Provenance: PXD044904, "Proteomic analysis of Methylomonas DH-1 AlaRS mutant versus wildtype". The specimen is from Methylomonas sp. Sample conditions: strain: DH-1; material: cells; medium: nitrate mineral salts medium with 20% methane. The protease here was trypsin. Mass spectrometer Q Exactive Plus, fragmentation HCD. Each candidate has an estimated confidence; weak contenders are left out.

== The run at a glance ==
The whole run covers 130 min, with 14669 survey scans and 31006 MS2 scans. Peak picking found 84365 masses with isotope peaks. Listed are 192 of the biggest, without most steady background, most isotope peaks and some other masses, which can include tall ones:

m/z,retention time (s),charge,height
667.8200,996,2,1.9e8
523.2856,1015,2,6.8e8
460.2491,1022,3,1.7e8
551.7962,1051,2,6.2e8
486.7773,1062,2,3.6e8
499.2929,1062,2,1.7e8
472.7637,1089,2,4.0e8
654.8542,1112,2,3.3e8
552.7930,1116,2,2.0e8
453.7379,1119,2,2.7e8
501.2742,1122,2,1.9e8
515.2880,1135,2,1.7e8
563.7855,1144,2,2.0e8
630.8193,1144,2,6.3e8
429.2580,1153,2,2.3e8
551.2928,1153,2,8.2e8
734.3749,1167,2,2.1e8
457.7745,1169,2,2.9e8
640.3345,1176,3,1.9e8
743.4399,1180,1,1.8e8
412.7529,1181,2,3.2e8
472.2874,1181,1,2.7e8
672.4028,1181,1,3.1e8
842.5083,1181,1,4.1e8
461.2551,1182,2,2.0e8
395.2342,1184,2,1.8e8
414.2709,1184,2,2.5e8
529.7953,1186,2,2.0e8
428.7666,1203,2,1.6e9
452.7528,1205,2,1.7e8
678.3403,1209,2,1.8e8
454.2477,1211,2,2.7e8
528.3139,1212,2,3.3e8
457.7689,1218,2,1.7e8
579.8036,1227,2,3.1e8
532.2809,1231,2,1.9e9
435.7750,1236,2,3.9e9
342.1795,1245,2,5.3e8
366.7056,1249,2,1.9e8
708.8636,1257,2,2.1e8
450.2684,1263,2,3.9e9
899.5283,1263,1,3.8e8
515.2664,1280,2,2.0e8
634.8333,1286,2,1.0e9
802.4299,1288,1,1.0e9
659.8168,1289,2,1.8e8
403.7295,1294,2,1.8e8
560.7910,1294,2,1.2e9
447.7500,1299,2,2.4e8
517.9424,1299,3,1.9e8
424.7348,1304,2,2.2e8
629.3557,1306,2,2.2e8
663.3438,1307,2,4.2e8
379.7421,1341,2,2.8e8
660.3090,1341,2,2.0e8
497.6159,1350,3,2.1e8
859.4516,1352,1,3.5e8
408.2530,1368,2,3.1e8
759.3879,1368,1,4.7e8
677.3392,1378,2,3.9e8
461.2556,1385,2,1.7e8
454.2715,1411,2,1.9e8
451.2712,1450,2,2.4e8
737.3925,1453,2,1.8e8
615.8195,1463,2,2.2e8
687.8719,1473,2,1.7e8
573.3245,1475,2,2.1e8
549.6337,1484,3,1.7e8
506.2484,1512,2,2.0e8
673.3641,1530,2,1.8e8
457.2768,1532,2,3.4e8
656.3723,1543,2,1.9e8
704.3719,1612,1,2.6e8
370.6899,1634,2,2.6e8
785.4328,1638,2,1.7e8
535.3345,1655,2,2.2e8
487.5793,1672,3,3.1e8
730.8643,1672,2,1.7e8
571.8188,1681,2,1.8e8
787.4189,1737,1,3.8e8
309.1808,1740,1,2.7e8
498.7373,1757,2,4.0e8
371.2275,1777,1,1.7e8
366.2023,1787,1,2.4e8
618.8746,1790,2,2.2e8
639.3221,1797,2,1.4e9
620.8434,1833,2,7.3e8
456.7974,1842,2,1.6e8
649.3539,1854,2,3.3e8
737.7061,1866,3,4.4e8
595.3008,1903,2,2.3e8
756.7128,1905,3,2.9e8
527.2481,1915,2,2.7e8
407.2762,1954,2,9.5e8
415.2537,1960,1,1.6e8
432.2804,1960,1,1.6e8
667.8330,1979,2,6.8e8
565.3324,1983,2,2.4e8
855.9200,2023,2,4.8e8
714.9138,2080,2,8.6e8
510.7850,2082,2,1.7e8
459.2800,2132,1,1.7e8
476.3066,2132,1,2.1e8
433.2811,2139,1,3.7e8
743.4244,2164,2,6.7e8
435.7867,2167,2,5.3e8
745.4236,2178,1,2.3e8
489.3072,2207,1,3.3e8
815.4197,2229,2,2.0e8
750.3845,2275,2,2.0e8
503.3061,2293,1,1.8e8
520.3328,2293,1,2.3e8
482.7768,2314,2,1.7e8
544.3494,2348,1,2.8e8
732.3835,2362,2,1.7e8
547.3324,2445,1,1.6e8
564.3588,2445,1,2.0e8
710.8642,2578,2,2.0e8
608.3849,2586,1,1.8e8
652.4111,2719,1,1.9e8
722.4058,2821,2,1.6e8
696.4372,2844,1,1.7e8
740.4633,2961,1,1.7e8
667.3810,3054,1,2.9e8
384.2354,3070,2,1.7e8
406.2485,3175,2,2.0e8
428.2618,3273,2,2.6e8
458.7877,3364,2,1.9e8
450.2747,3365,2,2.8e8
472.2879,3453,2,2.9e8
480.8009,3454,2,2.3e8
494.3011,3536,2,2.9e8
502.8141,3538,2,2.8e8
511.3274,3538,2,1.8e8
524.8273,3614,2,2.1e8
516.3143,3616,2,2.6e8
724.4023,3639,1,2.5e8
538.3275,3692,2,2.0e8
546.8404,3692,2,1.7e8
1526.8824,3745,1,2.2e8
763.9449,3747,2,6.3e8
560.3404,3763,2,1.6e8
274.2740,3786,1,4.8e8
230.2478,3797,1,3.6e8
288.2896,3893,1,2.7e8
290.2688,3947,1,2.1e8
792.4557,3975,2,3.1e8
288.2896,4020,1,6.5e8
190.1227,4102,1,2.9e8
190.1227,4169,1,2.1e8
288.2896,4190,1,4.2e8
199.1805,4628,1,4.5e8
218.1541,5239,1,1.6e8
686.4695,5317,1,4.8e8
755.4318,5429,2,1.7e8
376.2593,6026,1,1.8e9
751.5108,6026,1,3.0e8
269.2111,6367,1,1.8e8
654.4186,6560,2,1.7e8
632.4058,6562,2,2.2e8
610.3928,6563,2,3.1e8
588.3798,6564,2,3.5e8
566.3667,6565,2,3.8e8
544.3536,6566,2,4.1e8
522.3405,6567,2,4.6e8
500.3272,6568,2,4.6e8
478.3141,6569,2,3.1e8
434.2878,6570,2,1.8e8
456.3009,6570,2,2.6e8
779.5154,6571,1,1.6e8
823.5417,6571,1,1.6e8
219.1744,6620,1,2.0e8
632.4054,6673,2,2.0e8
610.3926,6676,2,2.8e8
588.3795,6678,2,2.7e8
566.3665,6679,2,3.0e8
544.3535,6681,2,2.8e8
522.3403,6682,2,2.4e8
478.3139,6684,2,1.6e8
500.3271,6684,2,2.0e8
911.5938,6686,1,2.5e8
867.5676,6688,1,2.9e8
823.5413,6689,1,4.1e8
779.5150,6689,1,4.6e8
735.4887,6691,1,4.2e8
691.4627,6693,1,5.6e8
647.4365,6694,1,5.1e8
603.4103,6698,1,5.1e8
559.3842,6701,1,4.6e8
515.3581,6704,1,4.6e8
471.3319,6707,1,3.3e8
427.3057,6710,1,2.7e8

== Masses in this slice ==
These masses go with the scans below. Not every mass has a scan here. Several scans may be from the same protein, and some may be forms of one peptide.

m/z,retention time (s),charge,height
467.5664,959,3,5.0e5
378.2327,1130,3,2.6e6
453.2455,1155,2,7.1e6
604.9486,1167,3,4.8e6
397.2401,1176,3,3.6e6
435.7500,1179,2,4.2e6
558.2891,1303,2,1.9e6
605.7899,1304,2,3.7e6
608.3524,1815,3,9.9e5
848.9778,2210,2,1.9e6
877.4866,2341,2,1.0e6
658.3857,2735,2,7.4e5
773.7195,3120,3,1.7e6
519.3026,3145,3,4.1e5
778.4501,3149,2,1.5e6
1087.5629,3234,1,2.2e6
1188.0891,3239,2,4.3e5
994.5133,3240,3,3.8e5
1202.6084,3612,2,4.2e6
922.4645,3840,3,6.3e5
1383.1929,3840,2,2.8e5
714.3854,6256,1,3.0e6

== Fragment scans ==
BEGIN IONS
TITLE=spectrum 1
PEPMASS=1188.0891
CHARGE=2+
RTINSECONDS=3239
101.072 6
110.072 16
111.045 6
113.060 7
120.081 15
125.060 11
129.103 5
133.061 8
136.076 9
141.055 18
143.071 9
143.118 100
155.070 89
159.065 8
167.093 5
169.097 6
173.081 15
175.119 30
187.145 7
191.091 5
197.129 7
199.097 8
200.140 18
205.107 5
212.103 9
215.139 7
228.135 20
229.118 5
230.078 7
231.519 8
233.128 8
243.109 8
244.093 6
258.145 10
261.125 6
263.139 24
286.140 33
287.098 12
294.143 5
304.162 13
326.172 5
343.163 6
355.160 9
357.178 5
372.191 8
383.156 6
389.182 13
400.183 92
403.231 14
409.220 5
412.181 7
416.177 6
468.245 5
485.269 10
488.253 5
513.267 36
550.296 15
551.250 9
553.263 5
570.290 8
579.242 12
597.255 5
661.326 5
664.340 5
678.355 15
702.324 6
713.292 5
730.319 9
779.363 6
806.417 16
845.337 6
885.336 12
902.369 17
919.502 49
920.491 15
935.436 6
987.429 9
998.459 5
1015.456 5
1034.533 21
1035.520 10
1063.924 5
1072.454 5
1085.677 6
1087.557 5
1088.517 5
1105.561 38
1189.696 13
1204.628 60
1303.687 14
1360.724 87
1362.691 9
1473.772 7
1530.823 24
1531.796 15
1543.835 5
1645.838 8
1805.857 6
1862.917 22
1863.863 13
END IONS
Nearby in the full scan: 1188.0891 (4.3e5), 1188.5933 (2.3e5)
Peptide call: (cam)-IDNLGC(cam)DGIGVVADLQQFVER
Match probability: 65%
Runners-up: ID(cam)NLGC(cam)DGIGVVADLQQFVER, 5%
Same sequence; the site is what is uncertain.
Protein: Fructose-6-phosphate aldolase (A1356_07380, A0AA91DEM2, Methylomonas koyamae), if the peptide is right
Explained peaks under the best match:
  143.118 a1
  400.183 b3
  1360.724 y12
  1204.628 y10
  919.502 y7
  1105.561 y9
  513.267 b4
  286.140 b2
  175.119 y1
  1530.823 y14
  1862.917 y17
  1034.533 y8
  228.135 internal NL
  200.140 internal NL-CO
  902.369 b8
  806.417 y6
  678.355 y5
  120.081 imm(F)
  550.296 y4
  403.231 y3
  1303.687 y11
  304.162 y2
  885.336 b8-NH3
  485.269 a4
  258.145 a2
  730.319 b6
  1645.838 y15
  570.290 b5
  372.191 a3
  230.078 internal DN
  1805.857 y16
  343.163 internal DNL
  845.337 b7
  383.156 b3-NH3
  101.072 imm(Q)
  702.324 a6
  357.178 internal DLQ
  1087.557 y9-H2O
  1072.454 b10
  1015.456 b9
  713.292 b6-NH3
  661.326 y5-NH3
  229.118 internal DL
  553.263 b5-NH3

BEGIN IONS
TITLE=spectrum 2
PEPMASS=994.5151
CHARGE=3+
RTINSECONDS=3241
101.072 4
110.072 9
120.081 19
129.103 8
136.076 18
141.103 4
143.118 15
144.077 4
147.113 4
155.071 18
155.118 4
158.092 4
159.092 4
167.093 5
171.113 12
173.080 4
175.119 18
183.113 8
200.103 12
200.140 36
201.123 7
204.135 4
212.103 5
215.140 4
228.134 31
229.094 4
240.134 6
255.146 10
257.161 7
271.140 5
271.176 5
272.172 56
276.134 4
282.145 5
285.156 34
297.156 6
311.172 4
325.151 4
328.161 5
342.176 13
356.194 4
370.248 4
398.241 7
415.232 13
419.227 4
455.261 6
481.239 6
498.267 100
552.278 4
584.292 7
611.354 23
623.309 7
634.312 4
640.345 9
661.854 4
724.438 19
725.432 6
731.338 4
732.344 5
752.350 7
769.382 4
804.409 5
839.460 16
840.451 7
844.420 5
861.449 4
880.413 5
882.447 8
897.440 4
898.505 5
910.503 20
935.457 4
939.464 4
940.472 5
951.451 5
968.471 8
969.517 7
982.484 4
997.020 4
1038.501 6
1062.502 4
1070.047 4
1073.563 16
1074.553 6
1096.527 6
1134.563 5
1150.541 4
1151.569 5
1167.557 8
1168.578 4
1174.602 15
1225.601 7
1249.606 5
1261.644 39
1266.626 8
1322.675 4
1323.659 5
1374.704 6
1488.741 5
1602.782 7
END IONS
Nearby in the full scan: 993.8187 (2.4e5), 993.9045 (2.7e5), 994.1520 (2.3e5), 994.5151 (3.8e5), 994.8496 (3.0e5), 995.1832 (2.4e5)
Peptide call: AVNLGNAEQAQAVLNNLSTYADLIPEPR
Match probability: 99%
Protein: RecBCD enzyme subunit RecD (recD, A0A177NGE2, Methylomonas koyamae)
Explained peaks:
  498.267 y4
  272.172 y2
  1261.644 y11
  200.140 internal NL-CO
  285.156 b3
  228.134 internal NL
  611.354 y5
  910.503 y8
  724.438 y6
  175.119 y1
  136.076 imm(Y)
  1073.563 y9
  839.460 y7
  1174.602 y10
  143.118 a2
  342.176 internal LNN
  171.113 b2
  200.103 internal QA
  255.146 y2-NH3
  640.345 b7
  968.471 b10
  1167.557 b12
  1266.626 b13
  183.113 internal LS-H2O
  257.161 a3
  1602.782 y14
  623.309 b7-NH3
  398.241 b4
  752.350 b8-NH3
  201.123 internal LS
  1096.527 b11
  455.261 b5
  1374.704 y12
  481.239 y4-NH3
  951.451 b10-NH3
  880.413 b9-NH3
  271.140 internal AQA
  328.161 internal QAQ
  1488.741 y13
  1249.606 b13-NH3
  356.194 internal LGNA
  552.278 b6-NH3
  101.072 imm(Q)
  769.382 b8
  229.094 internal NN
  1150.541 b12-NH3
  897.440 b9
  370.248 a4
  158.092 y1-NH3

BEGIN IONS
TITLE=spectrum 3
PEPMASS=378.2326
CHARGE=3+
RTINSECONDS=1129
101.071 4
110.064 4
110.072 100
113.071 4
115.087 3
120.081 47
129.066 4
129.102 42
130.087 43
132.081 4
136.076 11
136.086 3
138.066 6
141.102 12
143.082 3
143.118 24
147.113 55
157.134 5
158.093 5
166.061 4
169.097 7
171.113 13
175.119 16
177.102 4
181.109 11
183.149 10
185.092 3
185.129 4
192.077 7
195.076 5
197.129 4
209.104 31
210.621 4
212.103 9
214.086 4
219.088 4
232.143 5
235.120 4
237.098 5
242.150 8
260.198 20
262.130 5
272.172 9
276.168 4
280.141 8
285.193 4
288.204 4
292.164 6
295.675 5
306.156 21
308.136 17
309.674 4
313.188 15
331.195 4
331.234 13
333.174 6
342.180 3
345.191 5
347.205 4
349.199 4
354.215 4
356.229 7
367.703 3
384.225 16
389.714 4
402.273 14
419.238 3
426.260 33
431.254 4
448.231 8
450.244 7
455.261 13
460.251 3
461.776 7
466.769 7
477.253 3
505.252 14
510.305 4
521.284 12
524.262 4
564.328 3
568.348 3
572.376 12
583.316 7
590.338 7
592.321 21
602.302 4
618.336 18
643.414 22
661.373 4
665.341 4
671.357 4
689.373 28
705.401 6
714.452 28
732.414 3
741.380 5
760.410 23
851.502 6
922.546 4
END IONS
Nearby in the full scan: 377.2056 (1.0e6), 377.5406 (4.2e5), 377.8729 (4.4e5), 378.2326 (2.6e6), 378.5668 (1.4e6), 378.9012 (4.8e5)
Peptide call: IPAHAAGLAAIK
Match probability: 99%
Protein: Fructose-6-phosphate aldolase (A1356_07380, A0AA91DEM2, Methylomonas koyamae)
Explained peaks:
  110.072 imm(H)
  147.113 y1
  130.087 y1-NH3
  129.102 y1-H2O
  426.260 y9^2+
  714.452 y8
  643.414 y7
  306.156 internal PAH
  260.198 y2
  618.336 b7
  313.188 internal AAGL
  402.273 y4
  505.252 internal PAHAAG
  331.234 y3
  572.376 y6
  183.149 a2
  280.141 internal AHA
  448.231 internal PAHAA
  242.150 internal AGL
  590.338 a7
  461.776 y10^2+
  851.502 y9
  510.305 y11^2+
  922.546 y10
  309.674 b7^2+
  419.238 b4

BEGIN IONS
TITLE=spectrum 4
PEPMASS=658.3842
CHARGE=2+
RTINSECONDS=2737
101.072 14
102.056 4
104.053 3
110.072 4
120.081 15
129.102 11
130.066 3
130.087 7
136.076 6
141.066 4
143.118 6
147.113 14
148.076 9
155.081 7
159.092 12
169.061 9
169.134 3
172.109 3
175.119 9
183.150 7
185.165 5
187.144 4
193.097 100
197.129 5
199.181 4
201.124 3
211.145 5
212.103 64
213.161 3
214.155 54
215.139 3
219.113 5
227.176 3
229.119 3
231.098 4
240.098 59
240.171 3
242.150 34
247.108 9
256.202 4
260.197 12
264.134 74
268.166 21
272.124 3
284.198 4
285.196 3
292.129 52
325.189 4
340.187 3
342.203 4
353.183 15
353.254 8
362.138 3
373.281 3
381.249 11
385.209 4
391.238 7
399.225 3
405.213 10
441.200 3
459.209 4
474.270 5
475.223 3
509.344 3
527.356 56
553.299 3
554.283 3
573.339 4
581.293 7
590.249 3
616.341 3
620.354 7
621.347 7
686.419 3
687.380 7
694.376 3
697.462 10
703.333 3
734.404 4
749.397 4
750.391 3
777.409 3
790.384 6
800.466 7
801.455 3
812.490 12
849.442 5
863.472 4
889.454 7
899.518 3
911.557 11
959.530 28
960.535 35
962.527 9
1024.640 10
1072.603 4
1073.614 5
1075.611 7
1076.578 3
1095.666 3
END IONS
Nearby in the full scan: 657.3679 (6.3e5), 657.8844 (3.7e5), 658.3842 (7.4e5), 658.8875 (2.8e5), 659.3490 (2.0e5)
Peptide call: no peptide assigned

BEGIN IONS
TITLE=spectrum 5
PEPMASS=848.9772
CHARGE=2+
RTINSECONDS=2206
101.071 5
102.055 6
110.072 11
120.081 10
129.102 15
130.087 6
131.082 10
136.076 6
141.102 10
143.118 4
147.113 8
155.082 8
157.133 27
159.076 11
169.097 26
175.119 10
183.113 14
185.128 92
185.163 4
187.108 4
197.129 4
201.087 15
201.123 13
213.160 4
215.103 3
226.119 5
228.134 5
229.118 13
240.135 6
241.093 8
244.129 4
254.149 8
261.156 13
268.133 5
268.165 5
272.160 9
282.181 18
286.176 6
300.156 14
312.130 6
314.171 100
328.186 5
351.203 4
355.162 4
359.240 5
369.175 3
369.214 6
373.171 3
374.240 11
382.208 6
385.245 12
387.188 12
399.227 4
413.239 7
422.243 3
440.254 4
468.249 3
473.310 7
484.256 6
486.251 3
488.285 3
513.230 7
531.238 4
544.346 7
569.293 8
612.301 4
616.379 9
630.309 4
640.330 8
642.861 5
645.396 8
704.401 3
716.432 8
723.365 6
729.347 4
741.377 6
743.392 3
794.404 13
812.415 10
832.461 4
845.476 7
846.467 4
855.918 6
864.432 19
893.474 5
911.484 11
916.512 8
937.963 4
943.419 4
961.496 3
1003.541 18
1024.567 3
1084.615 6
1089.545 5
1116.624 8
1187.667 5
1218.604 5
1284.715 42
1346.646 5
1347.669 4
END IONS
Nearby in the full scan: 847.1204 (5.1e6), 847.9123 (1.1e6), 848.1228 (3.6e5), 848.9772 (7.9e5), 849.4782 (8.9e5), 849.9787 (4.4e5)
Peptide call: IAEVPALSAEATAVLNK
Match probability: 99%
Protein: Adenylosuccinate lyase (A1507_12545, A0A177NG61, Methylomonas koyamae)
Explained peaks:
  314.171 b3
  185.128 b2
  1284.715 y13
  157.133 a2
  169.097 internal PA
  1003.541 y10
  282.181 internal PAL
  201.087 internal AE
  129.102 y1-H2O
  183.113 internal LS-H2O
  300.156 internal AEV
  261.156 y2
  229.118 internal EV
  201.123 internal LS
  385.245 a4
  374.240 y3
  159.076 internal SA
  141.102 internal PA-CO
  131.082 internal SA-CO
  272.160 internal ALS
  147.113 y1
  1116.624 y11
  716.432 y7
  645.396 y6
  916.512 y9
  254.149 internal ALS-H2O
  569.293 internal PALSAE
  413.239 b4
  544.346 y5
  845.476 y8
  473.310 y4
  286.176 a3
  102.055 imm(E)
  369.214 internal PALS
  130.087 y1-NH3
  642.861 y13^2+
  268.165 internal VPA
  228.134 internal LN
  1187.667 y12
  185.163 internal VL-CO
  213.160 internal VL
  197.129 internal VP
  244.129 y2-NH3
  373.171 internal AEAT

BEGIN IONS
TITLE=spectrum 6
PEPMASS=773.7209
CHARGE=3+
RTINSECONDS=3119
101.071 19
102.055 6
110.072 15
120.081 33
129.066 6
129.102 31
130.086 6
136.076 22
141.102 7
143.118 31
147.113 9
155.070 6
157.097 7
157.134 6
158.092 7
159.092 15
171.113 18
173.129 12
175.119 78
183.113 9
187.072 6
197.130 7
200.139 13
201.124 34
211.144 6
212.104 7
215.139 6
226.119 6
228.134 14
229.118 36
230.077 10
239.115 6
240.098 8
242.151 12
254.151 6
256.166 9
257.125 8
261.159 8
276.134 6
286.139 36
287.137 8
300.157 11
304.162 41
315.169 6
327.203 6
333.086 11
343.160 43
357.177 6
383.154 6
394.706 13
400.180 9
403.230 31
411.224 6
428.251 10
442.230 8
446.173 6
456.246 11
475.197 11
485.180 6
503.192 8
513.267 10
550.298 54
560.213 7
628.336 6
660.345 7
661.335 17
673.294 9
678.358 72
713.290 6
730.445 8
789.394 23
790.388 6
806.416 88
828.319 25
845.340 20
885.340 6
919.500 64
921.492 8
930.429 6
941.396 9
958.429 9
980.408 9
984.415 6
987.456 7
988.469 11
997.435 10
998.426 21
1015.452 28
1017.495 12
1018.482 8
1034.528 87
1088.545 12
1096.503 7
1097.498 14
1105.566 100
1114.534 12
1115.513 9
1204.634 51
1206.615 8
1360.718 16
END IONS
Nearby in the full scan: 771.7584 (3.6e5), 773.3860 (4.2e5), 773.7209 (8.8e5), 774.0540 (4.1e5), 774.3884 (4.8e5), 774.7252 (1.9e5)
Peptide call: IDNLGC(cam)DGIGVVADLQQFVER with an M+1 precursor
Match probability: 99%
Protein: Fructose-6-phosphate aldolase (A1356_07380, A0AA91DEM2, Methylomonas koyamae)
Explained peaks:
  1105.566 y9
  806.416 y6
  1034.528 y8
  175.119 y1
  678.358 y5
  919.500 y7
  550.298 y4
  1204.634 y10
  343.160 b3
  304.162 y2
  229.118 b2
  286.139 internal DGI
  201.124 a2
  120.081 imm(F)
  403.230 y3
  143.118 internal LG-CO
  129.102 internal GV-CO
  1015.452 b10
  828.319 b8-NH3
  789.394 y6-NH3
  998.426 b10-NH3
  845.340 b8
  101.071 imm(Q)
  171.113 internal LG
  661.335 y5-NH3
  1360.718 y12
  228.134 internal NL
  1097.498 b11-NH3
  394.706 y6-H2O^2+
  200.139 internal NL-CO
  242.151 internal LQ
  1017.495 y8-NH3
  1088.545 y9-NH3
  456.246 b4
  300.157 internal ADL
  333.086 internal GC(cam)D
  997.435 b10-H2O
  230.077 internal DN
  428.251 a4
  513.267 b5
  400.180 internal DNLG
  941.396 b9-NH3
  958.429 b9
  256.166 internal GVV
  673.294 b6
  287.137 y2-NH3
  257.125 internal QQ
  157.097 internal GV
  1096.503 b11-H2O
  660.345 y5-H2O
  987.456 a10
  158.092 y1-NH3
  327.203 internal GIGV
  315.169 a3
  446.173 internal LGC(cam)D
  357.177 internal DLQ
  187.072 internal AD
  276.134 internal QF
  930.429 a9
  102.055 imm(E)

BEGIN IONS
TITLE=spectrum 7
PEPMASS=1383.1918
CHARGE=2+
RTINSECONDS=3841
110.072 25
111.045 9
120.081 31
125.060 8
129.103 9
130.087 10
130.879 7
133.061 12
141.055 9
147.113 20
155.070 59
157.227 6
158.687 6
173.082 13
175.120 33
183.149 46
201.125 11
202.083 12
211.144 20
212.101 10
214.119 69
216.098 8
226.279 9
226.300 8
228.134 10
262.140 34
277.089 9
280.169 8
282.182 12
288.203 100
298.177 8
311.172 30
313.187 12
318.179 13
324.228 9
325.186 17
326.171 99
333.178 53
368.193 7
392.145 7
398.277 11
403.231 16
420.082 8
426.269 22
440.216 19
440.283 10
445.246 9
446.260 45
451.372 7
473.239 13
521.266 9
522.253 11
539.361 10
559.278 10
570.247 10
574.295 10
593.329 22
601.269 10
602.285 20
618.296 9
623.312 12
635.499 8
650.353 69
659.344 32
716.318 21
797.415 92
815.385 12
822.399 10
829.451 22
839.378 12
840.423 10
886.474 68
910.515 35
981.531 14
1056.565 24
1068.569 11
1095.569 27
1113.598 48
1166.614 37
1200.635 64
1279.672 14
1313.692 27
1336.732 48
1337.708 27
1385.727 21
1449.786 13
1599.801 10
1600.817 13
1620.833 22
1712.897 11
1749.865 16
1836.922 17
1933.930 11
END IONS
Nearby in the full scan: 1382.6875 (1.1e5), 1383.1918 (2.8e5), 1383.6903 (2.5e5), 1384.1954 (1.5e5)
Peptide call: VNPIDFENSEGNLGLANAIFGFLADK
Match probability: 99%
Protein: Adenylosuccinate lyase (A1507_12545, A0A177NG61, Methylomonas koyamae)
Explained peaks:
  326.171 internal PID
  797.415 y7
  650.353 y6
  214.119 b2
  333.178 y3
  1336.732 y13
  446.260 y4
  1166.614 y11
  910.515 y8
  262.140 y2
  120.081 imm(F)
  311.172 b3
  1095.569 y10
  593.329 y5
  602.285 internal PIDFE
  147.113 y1
  440.216 internal NPID
  325.186 internal NPI
  1836.922 y18
  981.531 y9
  473.239 internal PIDF
  318.179 internal IFG
  1449.786 y14
  815.385 b7
  522.253 b5-NH3
  1933.930 y19-NH3
  130.087 y1-NH3
  129.103 y1-H2O
  521.266 b5-H2O
  392.145 internal DFE

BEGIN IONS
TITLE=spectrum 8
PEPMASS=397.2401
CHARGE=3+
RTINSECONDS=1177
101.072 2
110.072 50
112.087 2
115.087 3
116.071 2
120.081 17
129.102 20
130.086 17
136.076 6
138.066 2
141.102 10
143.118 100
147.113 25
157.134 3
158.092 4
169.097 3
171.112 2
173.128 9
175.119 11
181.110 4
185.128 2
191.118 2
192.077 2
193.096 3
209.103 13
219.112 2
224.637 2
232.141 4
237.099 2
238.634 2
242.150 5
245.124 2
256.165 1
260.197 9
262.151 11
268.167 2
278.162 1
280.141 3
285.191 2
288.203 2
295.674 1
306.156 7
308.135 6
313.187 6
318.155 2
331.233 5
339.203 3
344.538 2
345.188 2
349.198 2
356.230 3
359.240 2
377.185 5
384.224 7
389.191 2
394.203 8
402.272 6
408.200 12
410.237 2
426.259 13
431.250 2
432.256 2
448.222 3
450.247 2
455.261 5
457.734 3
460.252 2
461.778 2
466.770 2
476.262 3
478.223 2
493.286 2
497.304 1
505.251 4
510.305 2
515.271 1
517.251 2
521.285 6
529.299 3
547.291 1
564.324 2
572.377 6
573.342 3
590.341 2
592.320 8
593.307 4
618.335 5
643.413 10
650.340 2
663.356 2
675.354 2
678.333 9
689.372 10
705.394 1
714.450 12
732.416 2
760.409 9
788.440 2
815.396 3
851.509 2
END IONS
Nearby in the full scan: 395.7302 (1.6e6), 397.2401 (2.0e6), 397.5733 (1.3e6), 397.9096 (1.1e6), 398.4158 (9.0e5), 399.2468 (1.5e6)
Against scan 3, the neutral mass is about 57.02 Da heavier. Shared peaks include scan 3's y4, y6, y7, y8, y9, y9^2+, y10^2+ and y11^2+. Shifted by that mass: that scan's b4 to 476.262, b7 to 675.354.
Peptide call: (cam)-IPAHAAGLAAIK
Match probability: 85%
Protein: Fructose-6-phosphate aldolase (A1356_07380, A0AA91DEM2, Methylomonas koyamae)
Explained peaks:
  143.118 a1
  110.072 imm(H)
  147.113 y1
  129.102 y1-H2O
  130.086 y1-NH3
  426.259 y9^2+
  209.103 internal AH
  714.450 y8
  141.102 internal PA-CO
  643.413 y7
  260.197 y2
  306.156 internal PAH
  313.187 internal AAGL
  572.377 y6
  402.272 y4
  618.335 b6
  331.233 y3
  242.150 internal AGL
  181.110 internal AH-CO
  505.251 internal PAHAAG
  339.203 b3
  280.141 internal AHA
  476.262 b4
  169.097 internal PA
  157.134 internal LA-CO
  851.509 y9
  510.305 y11^2+
  675.354 b7
  590.341 a6
  238.634 b4^2+
  171.112 b1
  788.440 b8
  185.128 internal LA
  268.167 b2
  461.778 y10^2+
  256.165 internal LAA

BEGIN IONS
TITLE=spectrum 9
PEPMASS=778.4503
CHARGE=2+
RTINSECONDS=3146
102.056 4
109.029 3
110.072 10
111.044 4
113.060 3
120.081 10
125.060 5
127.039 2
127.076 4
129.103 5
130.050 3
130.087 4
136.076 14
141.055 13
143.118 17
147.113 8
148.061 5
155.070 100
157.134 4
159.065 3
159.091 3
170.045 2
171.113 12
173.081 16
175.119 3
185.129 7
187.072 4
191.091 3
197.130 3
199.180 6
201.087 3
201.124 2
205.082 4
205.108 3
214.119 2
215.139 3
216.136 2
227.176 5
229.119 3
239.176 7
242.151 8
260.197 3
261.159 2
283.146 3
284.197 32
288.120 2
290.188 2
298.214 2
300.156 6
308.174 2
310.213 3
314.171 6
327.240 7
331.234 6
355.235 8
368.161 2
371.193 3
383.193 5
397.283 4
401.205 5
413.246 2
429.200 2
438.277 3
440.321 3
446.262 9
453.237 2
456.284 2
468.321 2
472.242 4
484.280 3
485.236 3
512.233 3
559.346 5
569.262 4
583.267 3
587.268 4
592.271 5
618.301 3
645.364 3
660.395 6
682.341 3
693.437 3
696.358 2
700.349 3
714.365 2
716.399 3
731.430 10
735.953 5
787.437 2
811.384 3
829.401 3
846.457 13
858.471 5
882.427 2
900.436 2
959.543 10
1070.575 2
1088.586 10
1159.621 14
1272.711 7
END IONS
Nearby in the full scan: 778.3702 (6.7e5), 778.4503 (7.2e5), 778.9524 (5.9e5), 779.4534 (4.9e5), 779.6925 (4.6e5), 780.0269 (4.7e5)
Peptide call: GLILAEIDATIDAIK
Match probability: 99%
Protein: Adenylosuccinate lyase (A1507_12545, A0A177NG61, Methylomonas koyamae)
Explained peaks:
  284.197 b3
  143.118 a2
  1159.621 y11
  846.457 y8
  171.113 b2
  959.543 y9
  1088.586 y10
  731.430 y7
  446.262 y4
  147.113 y1
  1272.711 y12
  300.156 internal IDA
  331.234 y3
  660.395 y6
  314.171 internal LAE
  129.103 y1-H2O
  559.346 y5
  401.205 internal IDAT
  397.283 b4
  130.087 y1-NH3
  102.056 imm(E)
  440.321 a5
  260.197 y2
  288.120 internal DAT
  1070.575 y10-H2O
  468.321 b5
  429.200 internal AEID
  298.214 internal ILA

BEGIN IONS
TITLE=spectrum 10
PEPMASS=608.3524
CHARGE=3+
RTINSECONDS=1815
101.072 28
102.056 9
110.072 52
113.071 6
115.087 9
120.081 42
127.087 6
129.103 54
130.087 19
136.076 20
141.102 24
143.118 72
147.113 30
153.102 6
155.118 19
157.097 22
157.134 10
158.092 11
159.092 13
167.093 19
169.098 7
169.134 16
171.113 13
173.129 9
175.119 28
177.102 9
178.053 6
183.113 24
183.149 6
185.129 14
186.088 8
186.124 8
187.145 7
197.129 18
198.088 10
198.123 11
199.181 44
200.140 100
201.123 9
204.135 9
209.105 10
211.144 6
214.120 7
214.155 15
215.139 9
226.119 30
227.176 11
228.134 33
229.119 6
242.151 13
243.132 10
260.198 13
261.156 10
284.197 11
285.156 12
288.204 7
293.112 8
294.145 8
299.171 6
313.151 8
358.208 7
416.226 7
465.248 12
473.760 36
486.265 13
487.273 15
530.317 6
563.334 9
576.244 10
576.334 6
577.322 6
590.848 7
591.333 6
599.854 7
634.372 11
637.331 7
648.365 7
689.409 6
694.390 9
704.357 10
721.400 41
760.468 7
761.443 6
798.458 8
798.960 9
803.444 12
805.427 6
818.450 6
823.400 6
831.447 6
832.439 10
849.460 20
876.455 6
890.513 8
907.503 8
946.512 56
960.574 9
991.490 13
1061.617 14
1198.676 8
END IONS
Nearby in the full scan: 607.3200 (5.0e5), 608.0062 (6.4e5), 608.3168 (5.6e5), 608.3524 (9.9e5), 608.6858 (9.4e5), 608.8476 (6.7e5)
Peptide call: NIGVGIAHTSIAIQSTLK
Match probability: 99%
Protein: Adenylosuccinate lyase (A1507_12545, A0A177NG61, Methylomonas koyamae)
Explained peaks:
  200.140 a2
  129.103 y1-H2O
  110.072 imm(H)
  228.134 b2
  147.113 y1
  101.072 imm(Q)
  130.087 y1-NH3
  1061.617 y10
  242.151 internal GIA
  260.198 y2
  285.156 b3
  960.574 y9
  798.960 y16^2+ isotope
  1198.676 y11
  798.458 y16^2+
  599.854 y11^2+
  214.120 internal GVG
  590.848 y11-H2O^2+
  760.468 y7
  591.333 y11-NH3^2+
  689.409 y6
  576.334 y5
  761.443 y15-NH3^2+

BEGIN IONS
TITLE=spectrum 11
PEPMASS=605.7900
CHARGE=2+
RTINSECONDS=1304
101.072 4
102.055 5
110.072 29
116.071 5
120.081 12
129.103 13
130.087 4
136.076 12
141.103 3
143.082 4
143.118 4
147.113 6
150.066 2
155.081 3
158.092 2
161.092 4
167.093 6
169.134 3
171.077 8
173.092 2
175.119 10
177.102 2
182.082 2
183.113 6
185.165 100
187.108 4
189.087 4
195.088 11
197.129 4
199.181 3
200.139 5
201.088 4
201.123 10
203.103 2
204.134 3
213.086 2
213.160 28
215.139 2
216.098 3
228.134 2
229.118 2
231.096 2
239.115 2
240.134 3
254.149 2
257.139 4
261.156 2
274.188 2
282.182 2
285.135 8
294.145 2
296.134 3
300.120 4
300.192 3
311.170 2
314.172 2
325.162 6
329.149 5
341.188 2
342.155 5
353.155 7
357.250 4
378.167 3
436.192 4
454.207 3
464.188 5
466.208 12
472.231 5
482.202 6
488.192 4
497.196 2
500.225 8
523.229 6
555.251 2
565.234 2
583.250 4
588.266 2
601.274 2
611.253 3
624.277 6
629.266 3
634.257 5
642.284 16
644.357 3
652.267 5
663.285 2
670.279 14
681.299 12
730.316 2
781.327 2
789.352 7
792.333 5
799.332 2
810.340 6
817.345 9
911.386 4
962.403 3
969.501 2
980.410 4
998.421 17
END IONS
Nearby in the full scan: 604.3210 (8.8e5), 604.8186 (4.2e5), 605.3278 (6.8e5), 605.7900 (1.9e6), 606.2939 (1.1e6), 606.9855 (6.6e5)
Peptide call: LVSTEGTGHFY
Match probability: 99%
Protein: Large ribosomal subunit protein bL33 (rpmG, A0A177NXW7, Methylomonas koyamae)
Explained peaks:
  185.165 a2
  110.072 imm(H)
  213.160 b2
  998.421 y9
  120.081 imm(F)
  136.076 imm(Y)
  466.208 y3
  681.299 y6
  195.088 internal GH
  285.135 internal HF
  171.077 internal ST-H2O
  353.155 internal GTGH
  167.093 internal GH-CO
  810.340 y7
  624.277 y5
  523.229 y4
  329.149 y2
  102.055 imm(E)
  342.155 internal GHF
  792.333 y7-H2O
  161.092 internal ST-CO
  257.139 internal HF-CO
  189.087 internal ST
  980.410 y9-H2O
  187.108 internal VS
  911.386 y8
  296.134 internal TGH
  300.192 b3
  216.098 internal GTG
  282.182 b3-H2O
  182.082 y1
  663.285 y6-H2O
  231.096 internal TE
  203.103 internal TE-CO
  213.086 internal TE-H2O

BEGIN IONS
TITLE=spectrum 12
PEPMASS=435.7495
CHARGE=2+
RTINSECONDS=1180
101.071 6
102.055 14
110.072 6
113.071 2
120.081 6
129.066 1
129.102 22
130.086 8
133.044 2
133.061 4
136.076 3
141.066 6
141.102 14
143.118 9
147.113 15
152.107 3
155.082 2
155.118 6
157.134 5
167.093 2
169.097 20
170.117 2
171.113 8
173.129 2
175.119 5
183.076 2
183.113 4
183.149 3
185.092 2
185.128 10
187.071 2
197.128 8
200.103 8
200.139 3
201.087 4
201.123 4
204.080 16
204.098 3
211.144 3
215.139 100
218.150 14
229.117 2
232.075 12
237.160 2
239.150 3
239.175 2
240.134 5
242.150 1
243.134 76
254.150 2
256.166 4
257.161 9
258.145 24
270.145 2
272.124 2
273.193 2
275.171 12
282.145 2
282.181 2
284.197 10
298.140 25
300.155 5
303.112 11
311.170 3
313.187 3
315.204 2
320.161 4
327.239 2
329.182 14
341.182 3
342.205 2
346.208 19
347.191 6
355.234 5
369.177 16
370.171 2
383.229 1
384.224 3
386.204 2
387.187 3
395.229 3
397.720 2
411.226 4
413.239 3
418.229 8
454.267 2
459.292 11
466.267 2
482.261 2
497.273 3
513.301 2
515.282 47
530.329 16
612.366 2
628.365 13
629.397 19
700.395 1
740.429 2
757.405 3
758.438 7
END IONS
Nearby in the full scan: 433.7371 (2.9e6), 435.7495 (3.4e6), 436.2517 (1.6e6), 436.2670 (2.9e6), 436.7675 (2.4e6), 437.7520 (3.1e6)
Peptide call: LEIPAEAK
Match probability: 99%
Protein: Adenylosuccinate lyase (A1507_12545, A0A177NG61, Methylomonas koyamae)
Explained peaks:
  215.139 a2
  243.134 b2
  515.282 y5
  298.140 internal PAE
  258.145 y5^2+
  129.102 y1-H2O
  169.097 internal PA
  369.177 internal PAEA
  147.113 y1
  218.150 y2
  141.102 internal PA-CO
  102.055 imm(E)
  329.182 y3-H2O
  628.365 y6
  418.229 y4
  130.086 y1-NH3
  347.191 y3
  201.087 internal AE
  201.123 y2-NH3
  411.226 internal EIPA
  497.273 y5-H2O
  211.144 internal IP
  183.149 internal IP-CO
  757.405 y7
  200.139 y2-H2O
  272.124 internal AEA
  282.181 internal IPA
  183.076 internal AE-H2O

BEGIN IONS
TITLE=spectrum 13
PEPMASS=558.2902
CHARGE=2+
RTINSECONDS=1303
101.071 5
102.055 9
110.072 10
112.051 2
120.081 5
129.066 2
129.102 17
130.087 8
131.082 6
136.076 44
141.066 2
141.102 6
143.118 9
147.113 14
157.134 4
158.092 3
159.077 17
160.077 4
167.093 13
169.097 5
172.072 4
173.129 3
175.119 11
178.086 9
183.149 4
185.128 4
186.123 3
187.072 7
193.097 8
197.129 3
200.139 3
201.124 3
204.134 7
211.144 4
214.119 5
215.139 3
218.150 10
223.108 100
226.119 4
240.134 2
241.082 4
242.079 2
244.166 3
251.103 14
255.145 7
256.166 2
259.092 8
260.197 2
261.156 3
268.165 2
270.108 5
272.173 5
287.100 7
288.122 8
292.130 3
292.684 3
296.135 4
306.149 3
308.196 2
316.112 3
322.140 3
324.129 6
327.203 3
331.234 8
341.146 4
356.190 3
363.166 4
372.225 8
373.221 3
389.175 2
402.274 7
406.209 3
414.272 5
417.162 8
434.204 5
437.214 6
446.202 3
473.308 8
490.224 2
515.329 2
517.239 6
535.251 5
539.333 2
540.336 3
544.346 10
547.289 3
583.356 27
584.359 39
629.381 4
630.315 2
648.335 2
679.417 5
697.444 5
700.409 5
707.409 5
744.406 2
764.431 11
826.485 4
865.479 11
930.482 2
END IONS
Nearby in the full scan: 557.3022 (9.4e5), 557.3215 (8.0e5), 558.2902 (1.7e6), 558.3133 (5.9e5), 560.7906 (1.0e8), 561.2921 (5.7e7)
Peptide call: SYTGYAAALAK
Match probability: 99%
Protein: Adenylosuccinate lyase (A1507_12545, A0A177NG61, Methylomonas koyamae)
Explained peaks:
  223.108 a2
  136.076 imm(Y)
  129.102 y1-H2O
  147.113 y1
  251.103 b2
  865.479 y9
  764.431 y8
  544.346 y6
  218.150 y2
  331.234 y3
  130.087 y1-NH3
  473.308 y5
  402.274 y4
  707.409 y7
  214.119 internal AAA
  363.166 internal GYAA
  292.130 internal GYA
  201.124 y2-NH3
  327.203 internal AAAL
  322.140 internal YTG
  200.139 y2-H2O
  256.166 internal AAL

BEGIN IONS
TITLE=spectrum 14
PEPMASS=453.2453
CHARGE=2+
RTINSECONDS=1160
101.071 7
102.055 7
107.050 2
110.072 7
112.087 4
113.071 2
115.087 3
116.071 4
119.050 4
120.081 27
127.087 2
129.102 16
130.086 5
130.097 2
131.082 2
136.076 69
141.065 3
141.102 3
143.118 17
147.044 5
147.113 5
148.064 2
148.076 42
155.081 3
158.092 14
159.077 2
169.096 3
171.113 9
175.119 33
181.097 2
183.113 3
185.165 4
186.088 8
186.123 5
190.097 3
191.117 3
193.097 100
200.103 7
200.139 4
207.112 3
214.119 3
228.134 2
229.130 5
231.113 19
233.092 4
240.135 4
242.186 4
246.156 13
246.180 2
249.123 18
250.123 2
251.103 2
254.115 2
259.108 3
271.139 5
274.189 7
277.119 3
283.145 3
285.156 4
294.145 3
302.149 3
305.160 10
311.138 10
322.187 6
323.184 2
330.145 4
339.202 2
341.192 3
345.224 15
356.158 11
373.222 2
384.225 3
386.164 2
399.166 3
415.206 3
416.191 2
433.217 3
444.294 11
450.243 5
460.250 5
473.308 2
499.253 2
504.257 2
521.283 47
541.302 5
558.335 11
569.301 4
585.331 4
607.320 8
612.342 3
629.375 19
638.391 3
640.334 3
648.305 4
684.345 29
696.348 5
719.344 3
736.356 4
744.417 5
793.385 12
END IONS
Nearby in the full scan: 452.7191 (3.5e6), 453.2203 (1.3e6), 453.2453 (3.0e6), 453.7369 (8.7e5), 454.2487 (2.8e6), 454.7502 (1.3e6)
Peptide call: EFANVVAR
Match probability: 95%
Protein: Adenylosuccinate lyase (A1507_12545, A0A177NG61, Methylomonas koyamae)
Explained peaks:
  175.119 y1
  120.081 imm(F)
  629.375 y6
  249.123 a2
  345.224 y3
  158.092 y1-NH3
  246.156 y2
  558.335 y5
  444.294 y4
  102.055 a1
  229.130 y2-NH3
  112.087 imm(R-NH3)
  285.156 internal ANV
  330.145 b3-H2O
  612.342 y6-NH3
  259.108 b2-H2O
  277.119 b2
  384.225 internal ANVV

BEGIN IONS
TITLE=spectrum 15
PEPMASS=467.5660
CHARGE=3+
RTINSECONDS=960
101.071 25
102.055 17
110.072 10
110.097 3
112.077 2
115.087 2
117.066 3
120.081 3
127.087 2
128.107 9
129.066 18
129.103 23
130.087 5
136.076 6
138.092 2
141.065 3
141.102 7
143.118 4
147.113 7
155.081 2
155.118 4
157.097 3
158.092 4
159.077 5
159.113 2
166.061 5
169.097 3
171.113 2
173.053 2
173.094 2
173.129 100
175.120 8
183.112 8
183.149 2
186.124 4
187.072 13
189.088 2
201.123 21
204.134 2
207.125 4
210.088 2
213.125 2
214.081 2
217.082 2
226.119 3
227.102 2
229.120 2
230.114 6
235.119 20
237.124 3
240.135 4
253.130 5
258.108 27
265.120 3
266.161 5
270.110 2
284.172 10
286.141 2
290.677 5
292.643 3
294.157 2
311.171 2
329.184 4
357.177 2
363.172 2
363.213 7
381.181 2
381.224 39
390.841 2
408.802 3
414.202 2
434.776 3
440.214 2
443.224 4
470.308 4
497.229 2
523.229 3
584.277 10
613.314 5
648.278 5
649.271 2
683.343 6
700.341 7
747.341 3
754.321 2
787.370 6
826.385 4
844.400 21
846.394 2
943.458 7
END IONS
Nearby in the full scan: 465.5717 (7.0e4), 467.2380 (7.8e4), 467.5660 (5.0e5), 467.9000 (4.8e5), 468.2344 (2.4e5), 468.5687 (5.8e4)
Peptide call: TVAGEVGSSTMPHK
Match probability: 99%
Protein: Adenylosuccinate lyase (A1507_12545, A0A177NG61, Methylomonas koyamae)
Explained peaks:
  173.129 a2
  381.224 y3
  258.108 internal AGE
  101.071 internal AG-CO
  129.103 y1-H2O
  844.400 y8
  201.123 b2
  235.119 internal PH
  129.066 internal AG
  102.055 imm(E)
  187.072 internal GE
  110.072 imm(H)
  284.172 y2
  183.112 b2-H2O
  363.213 y3-H2O
  943.458 y9
  700.341 y6
  147.113 y1
  787.370 y7
  683.343 b8-H2O
  613.314 y5
  130.087 y1-NH3
  266.161 y2-H2O
  159.077 internal GE-CO
  826.385 y8-H2O
  143.118 internal VA-CO
  207.125 internal PH-CO
  329.184 b4
  157.097 internal VG
  229.120 internal EV
  189.088 internal ST
  311.171 b4-H2O
  286.141 internal GEV
  440.214 b5-H2O
  357.177 internal VAGE
  171.113 internal VA

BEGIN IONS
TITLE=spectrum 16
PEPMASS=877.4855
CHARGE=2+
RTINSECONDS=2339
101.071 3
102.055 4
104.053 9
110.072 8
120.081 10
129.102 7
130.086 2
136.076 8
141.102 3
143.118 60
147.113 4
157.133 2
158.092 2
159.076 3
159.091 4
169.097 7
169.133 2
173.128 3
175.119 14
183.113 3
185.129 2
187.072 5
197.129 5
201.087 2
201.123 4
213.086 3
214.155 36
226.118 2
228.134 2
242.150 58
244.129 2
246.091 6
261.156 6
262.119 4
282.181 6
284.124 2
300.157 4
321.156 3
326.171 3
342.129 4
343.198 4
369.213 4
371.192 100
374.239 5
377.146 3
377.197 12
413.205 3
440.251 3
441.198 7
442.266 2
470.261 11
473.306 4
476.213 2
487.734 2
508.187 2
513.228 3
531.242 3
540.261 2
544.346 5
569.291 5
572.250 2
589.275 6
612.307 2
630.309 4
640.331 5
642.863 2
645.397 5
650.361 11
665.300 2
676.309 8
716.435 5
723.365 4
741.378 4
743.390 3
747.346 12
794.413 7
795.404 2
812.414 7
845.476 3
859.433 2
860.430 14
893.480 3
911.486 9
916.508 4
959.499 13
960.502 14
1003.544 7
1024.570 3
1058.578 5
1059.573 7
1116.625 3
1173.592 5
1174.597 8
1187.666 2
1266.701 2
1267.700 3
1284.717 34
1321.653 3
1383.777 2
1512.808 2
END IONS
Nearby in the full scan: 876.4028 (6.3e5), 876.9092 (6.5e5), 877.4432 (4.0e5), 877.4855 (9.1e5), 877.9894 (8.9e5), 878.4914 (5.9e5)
Compared with scan 5, the neutral mass is about 57.02 Da heavier. Recurring here: scan 5's y7, y8, y9, y10, y11, y12, y13 and y13^2+. Moved by the same mass: that scan's b2 to 242.150, b3 to 371.192, b4 to 470.261.
Peptide call: (cam)-IAEVPALSAEATAVLNK
Match probability: 75%
Protein: Adenylosuccinate lyase (A1507_12545, A0A177NG61, Methylomonas koyamae), if the peptide is right
Explained peaks:
  371.192 b3
  143.118 a1
  242.150 b2
  214.155 a2
  1284.717 y13
  470.261 b4
  169.097 internal PA
  1003.544 y10
  129.102 y1-H2O
  261.156 y2
  282.181 internal PAL
  569.291 internal PALSAE
  197.129 internal VP
  716.435 y7
  645.397 y6
  374.239 y3
  544.346 y5
  201.123 internal LS
  473.306 y4
  147.113 y1
  916.508 y9
  343.198 a3
  300.157 internal AEV
  102.055 imm(E)
  369.213 internal PALS
  141.102 internal PA-CO
  326.171 internal EVP
  183.113 internal LS-H2O
  159.076 internal SA
  845.476 y8
  1116.625 y11
  440.251 internal PALSA
  173.128 internal LS-CO
  1267.700 y13-NH3
  1266.701 y13-H2O
  1187.666 y12
  169.133 internal VP-CO
  130.086 y1-NH3
  201.087 internal AE
  185.129 internal AL
  157.133 internal AL-CO
  1383.777 y14
  244.129 y2-NH3
  228.134 internal LN
  442.266 a4
  642.863 y13^2+

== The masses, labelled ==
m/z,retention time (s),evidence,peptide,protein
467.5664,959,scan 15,TVAGEVGSSTMPHK,Adenylosuccinate lyase (A0A177NG61)
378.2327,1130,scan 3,IPAHAAGLAAIK,Fructose-6-phosphate aldolase (A0AA91DEM2)
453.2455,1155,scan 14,EFANVVAR,Adenylosuccinate lyase (A0A177NG61)
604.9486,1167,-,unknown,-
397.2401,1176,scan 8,(cam)-IPAHAAGLAAIK,Fructose-6-phosphate aldolase (A0AA91DEM2)
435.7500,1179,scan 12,LEIPAEAK,Adenylosuccinate lyase (A0A177NG61)
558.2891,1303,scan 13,SYTGYAAALAK,Adenylosuccinate lyase (A0A177NG61)
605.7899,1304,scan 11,LVSTEGTGHFY,rpmG
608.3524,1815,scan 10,NIGVGIAHTSIAIQSTLK,Adenylosuccinate lyase (A0A177NG61)
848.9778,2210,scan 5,IAEVPALSAEATAVLNK,Adenylosuccinate lyase (A0A177NG61)
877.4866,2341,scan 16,(cam)-IAEVPALSAEATAVLNK (uncertain),"Adenylosuccinate lyase (A0A177NG61), if the peptide is right"
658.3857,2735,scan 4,unknown,-
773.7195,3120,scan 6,IDNLGC(cam)DGIGVVADLQQFVER with an M+1 precursor,Fructose-6-phosphate aldolase (A0AA91DEM2)
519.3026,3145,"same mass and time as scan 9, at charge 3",GLILAEIDATIDAIK,Adenylosuccinate lyase (A0A177NG61)
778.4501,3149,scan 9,GLILAEIDATIDAIK,Adenylosuccinate lyase (A0A177NG61)
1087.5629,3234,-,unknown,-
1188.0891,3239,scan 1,(cam)-IDNLGC(cam)DGIGVVADLQQFVER (uncertain),"Fructose-6-phosphate aldolase (A0AA91DEM2), if the peptide is right"
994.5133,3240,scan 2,AVNLGNAEQAQAVLNNLSTYADLIPEPR,recD
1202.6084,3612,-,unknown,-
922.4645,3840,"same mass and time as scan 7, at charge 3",VNPIDFENSEGNLGLANAIFGFLADK,Adenylosuccinate lyase (A0A177NG61)
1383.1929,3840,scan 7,VNPIDFENSEGNLGLANAIFGFLADK,Adenylosuccinate lyase (A0A177NG61)
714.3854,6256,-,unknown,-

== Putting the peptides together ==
- Scans 3, 6 and 8: 2 peptides of Fructose-6-phosphate aldolase (A1356_07380, A0AA91DEM2, Methylomonas koyamae). These scans cover residues 87-98 and 136-156 of its 224 residues. Scan 1 may belong here too.
- Scans 5, 7, 9, 10, 12, 13, 14 and 15: 8 peptides of Adenylosuccinate lyase (A1507_12545, A0A177NG61, Methylomonas koyamae). These scans cover residues 50-66, 137-151, 179-186, 284-323, 341-358, 422-429 and 439-449 of its 451 residues. Scan 16 may belong here too.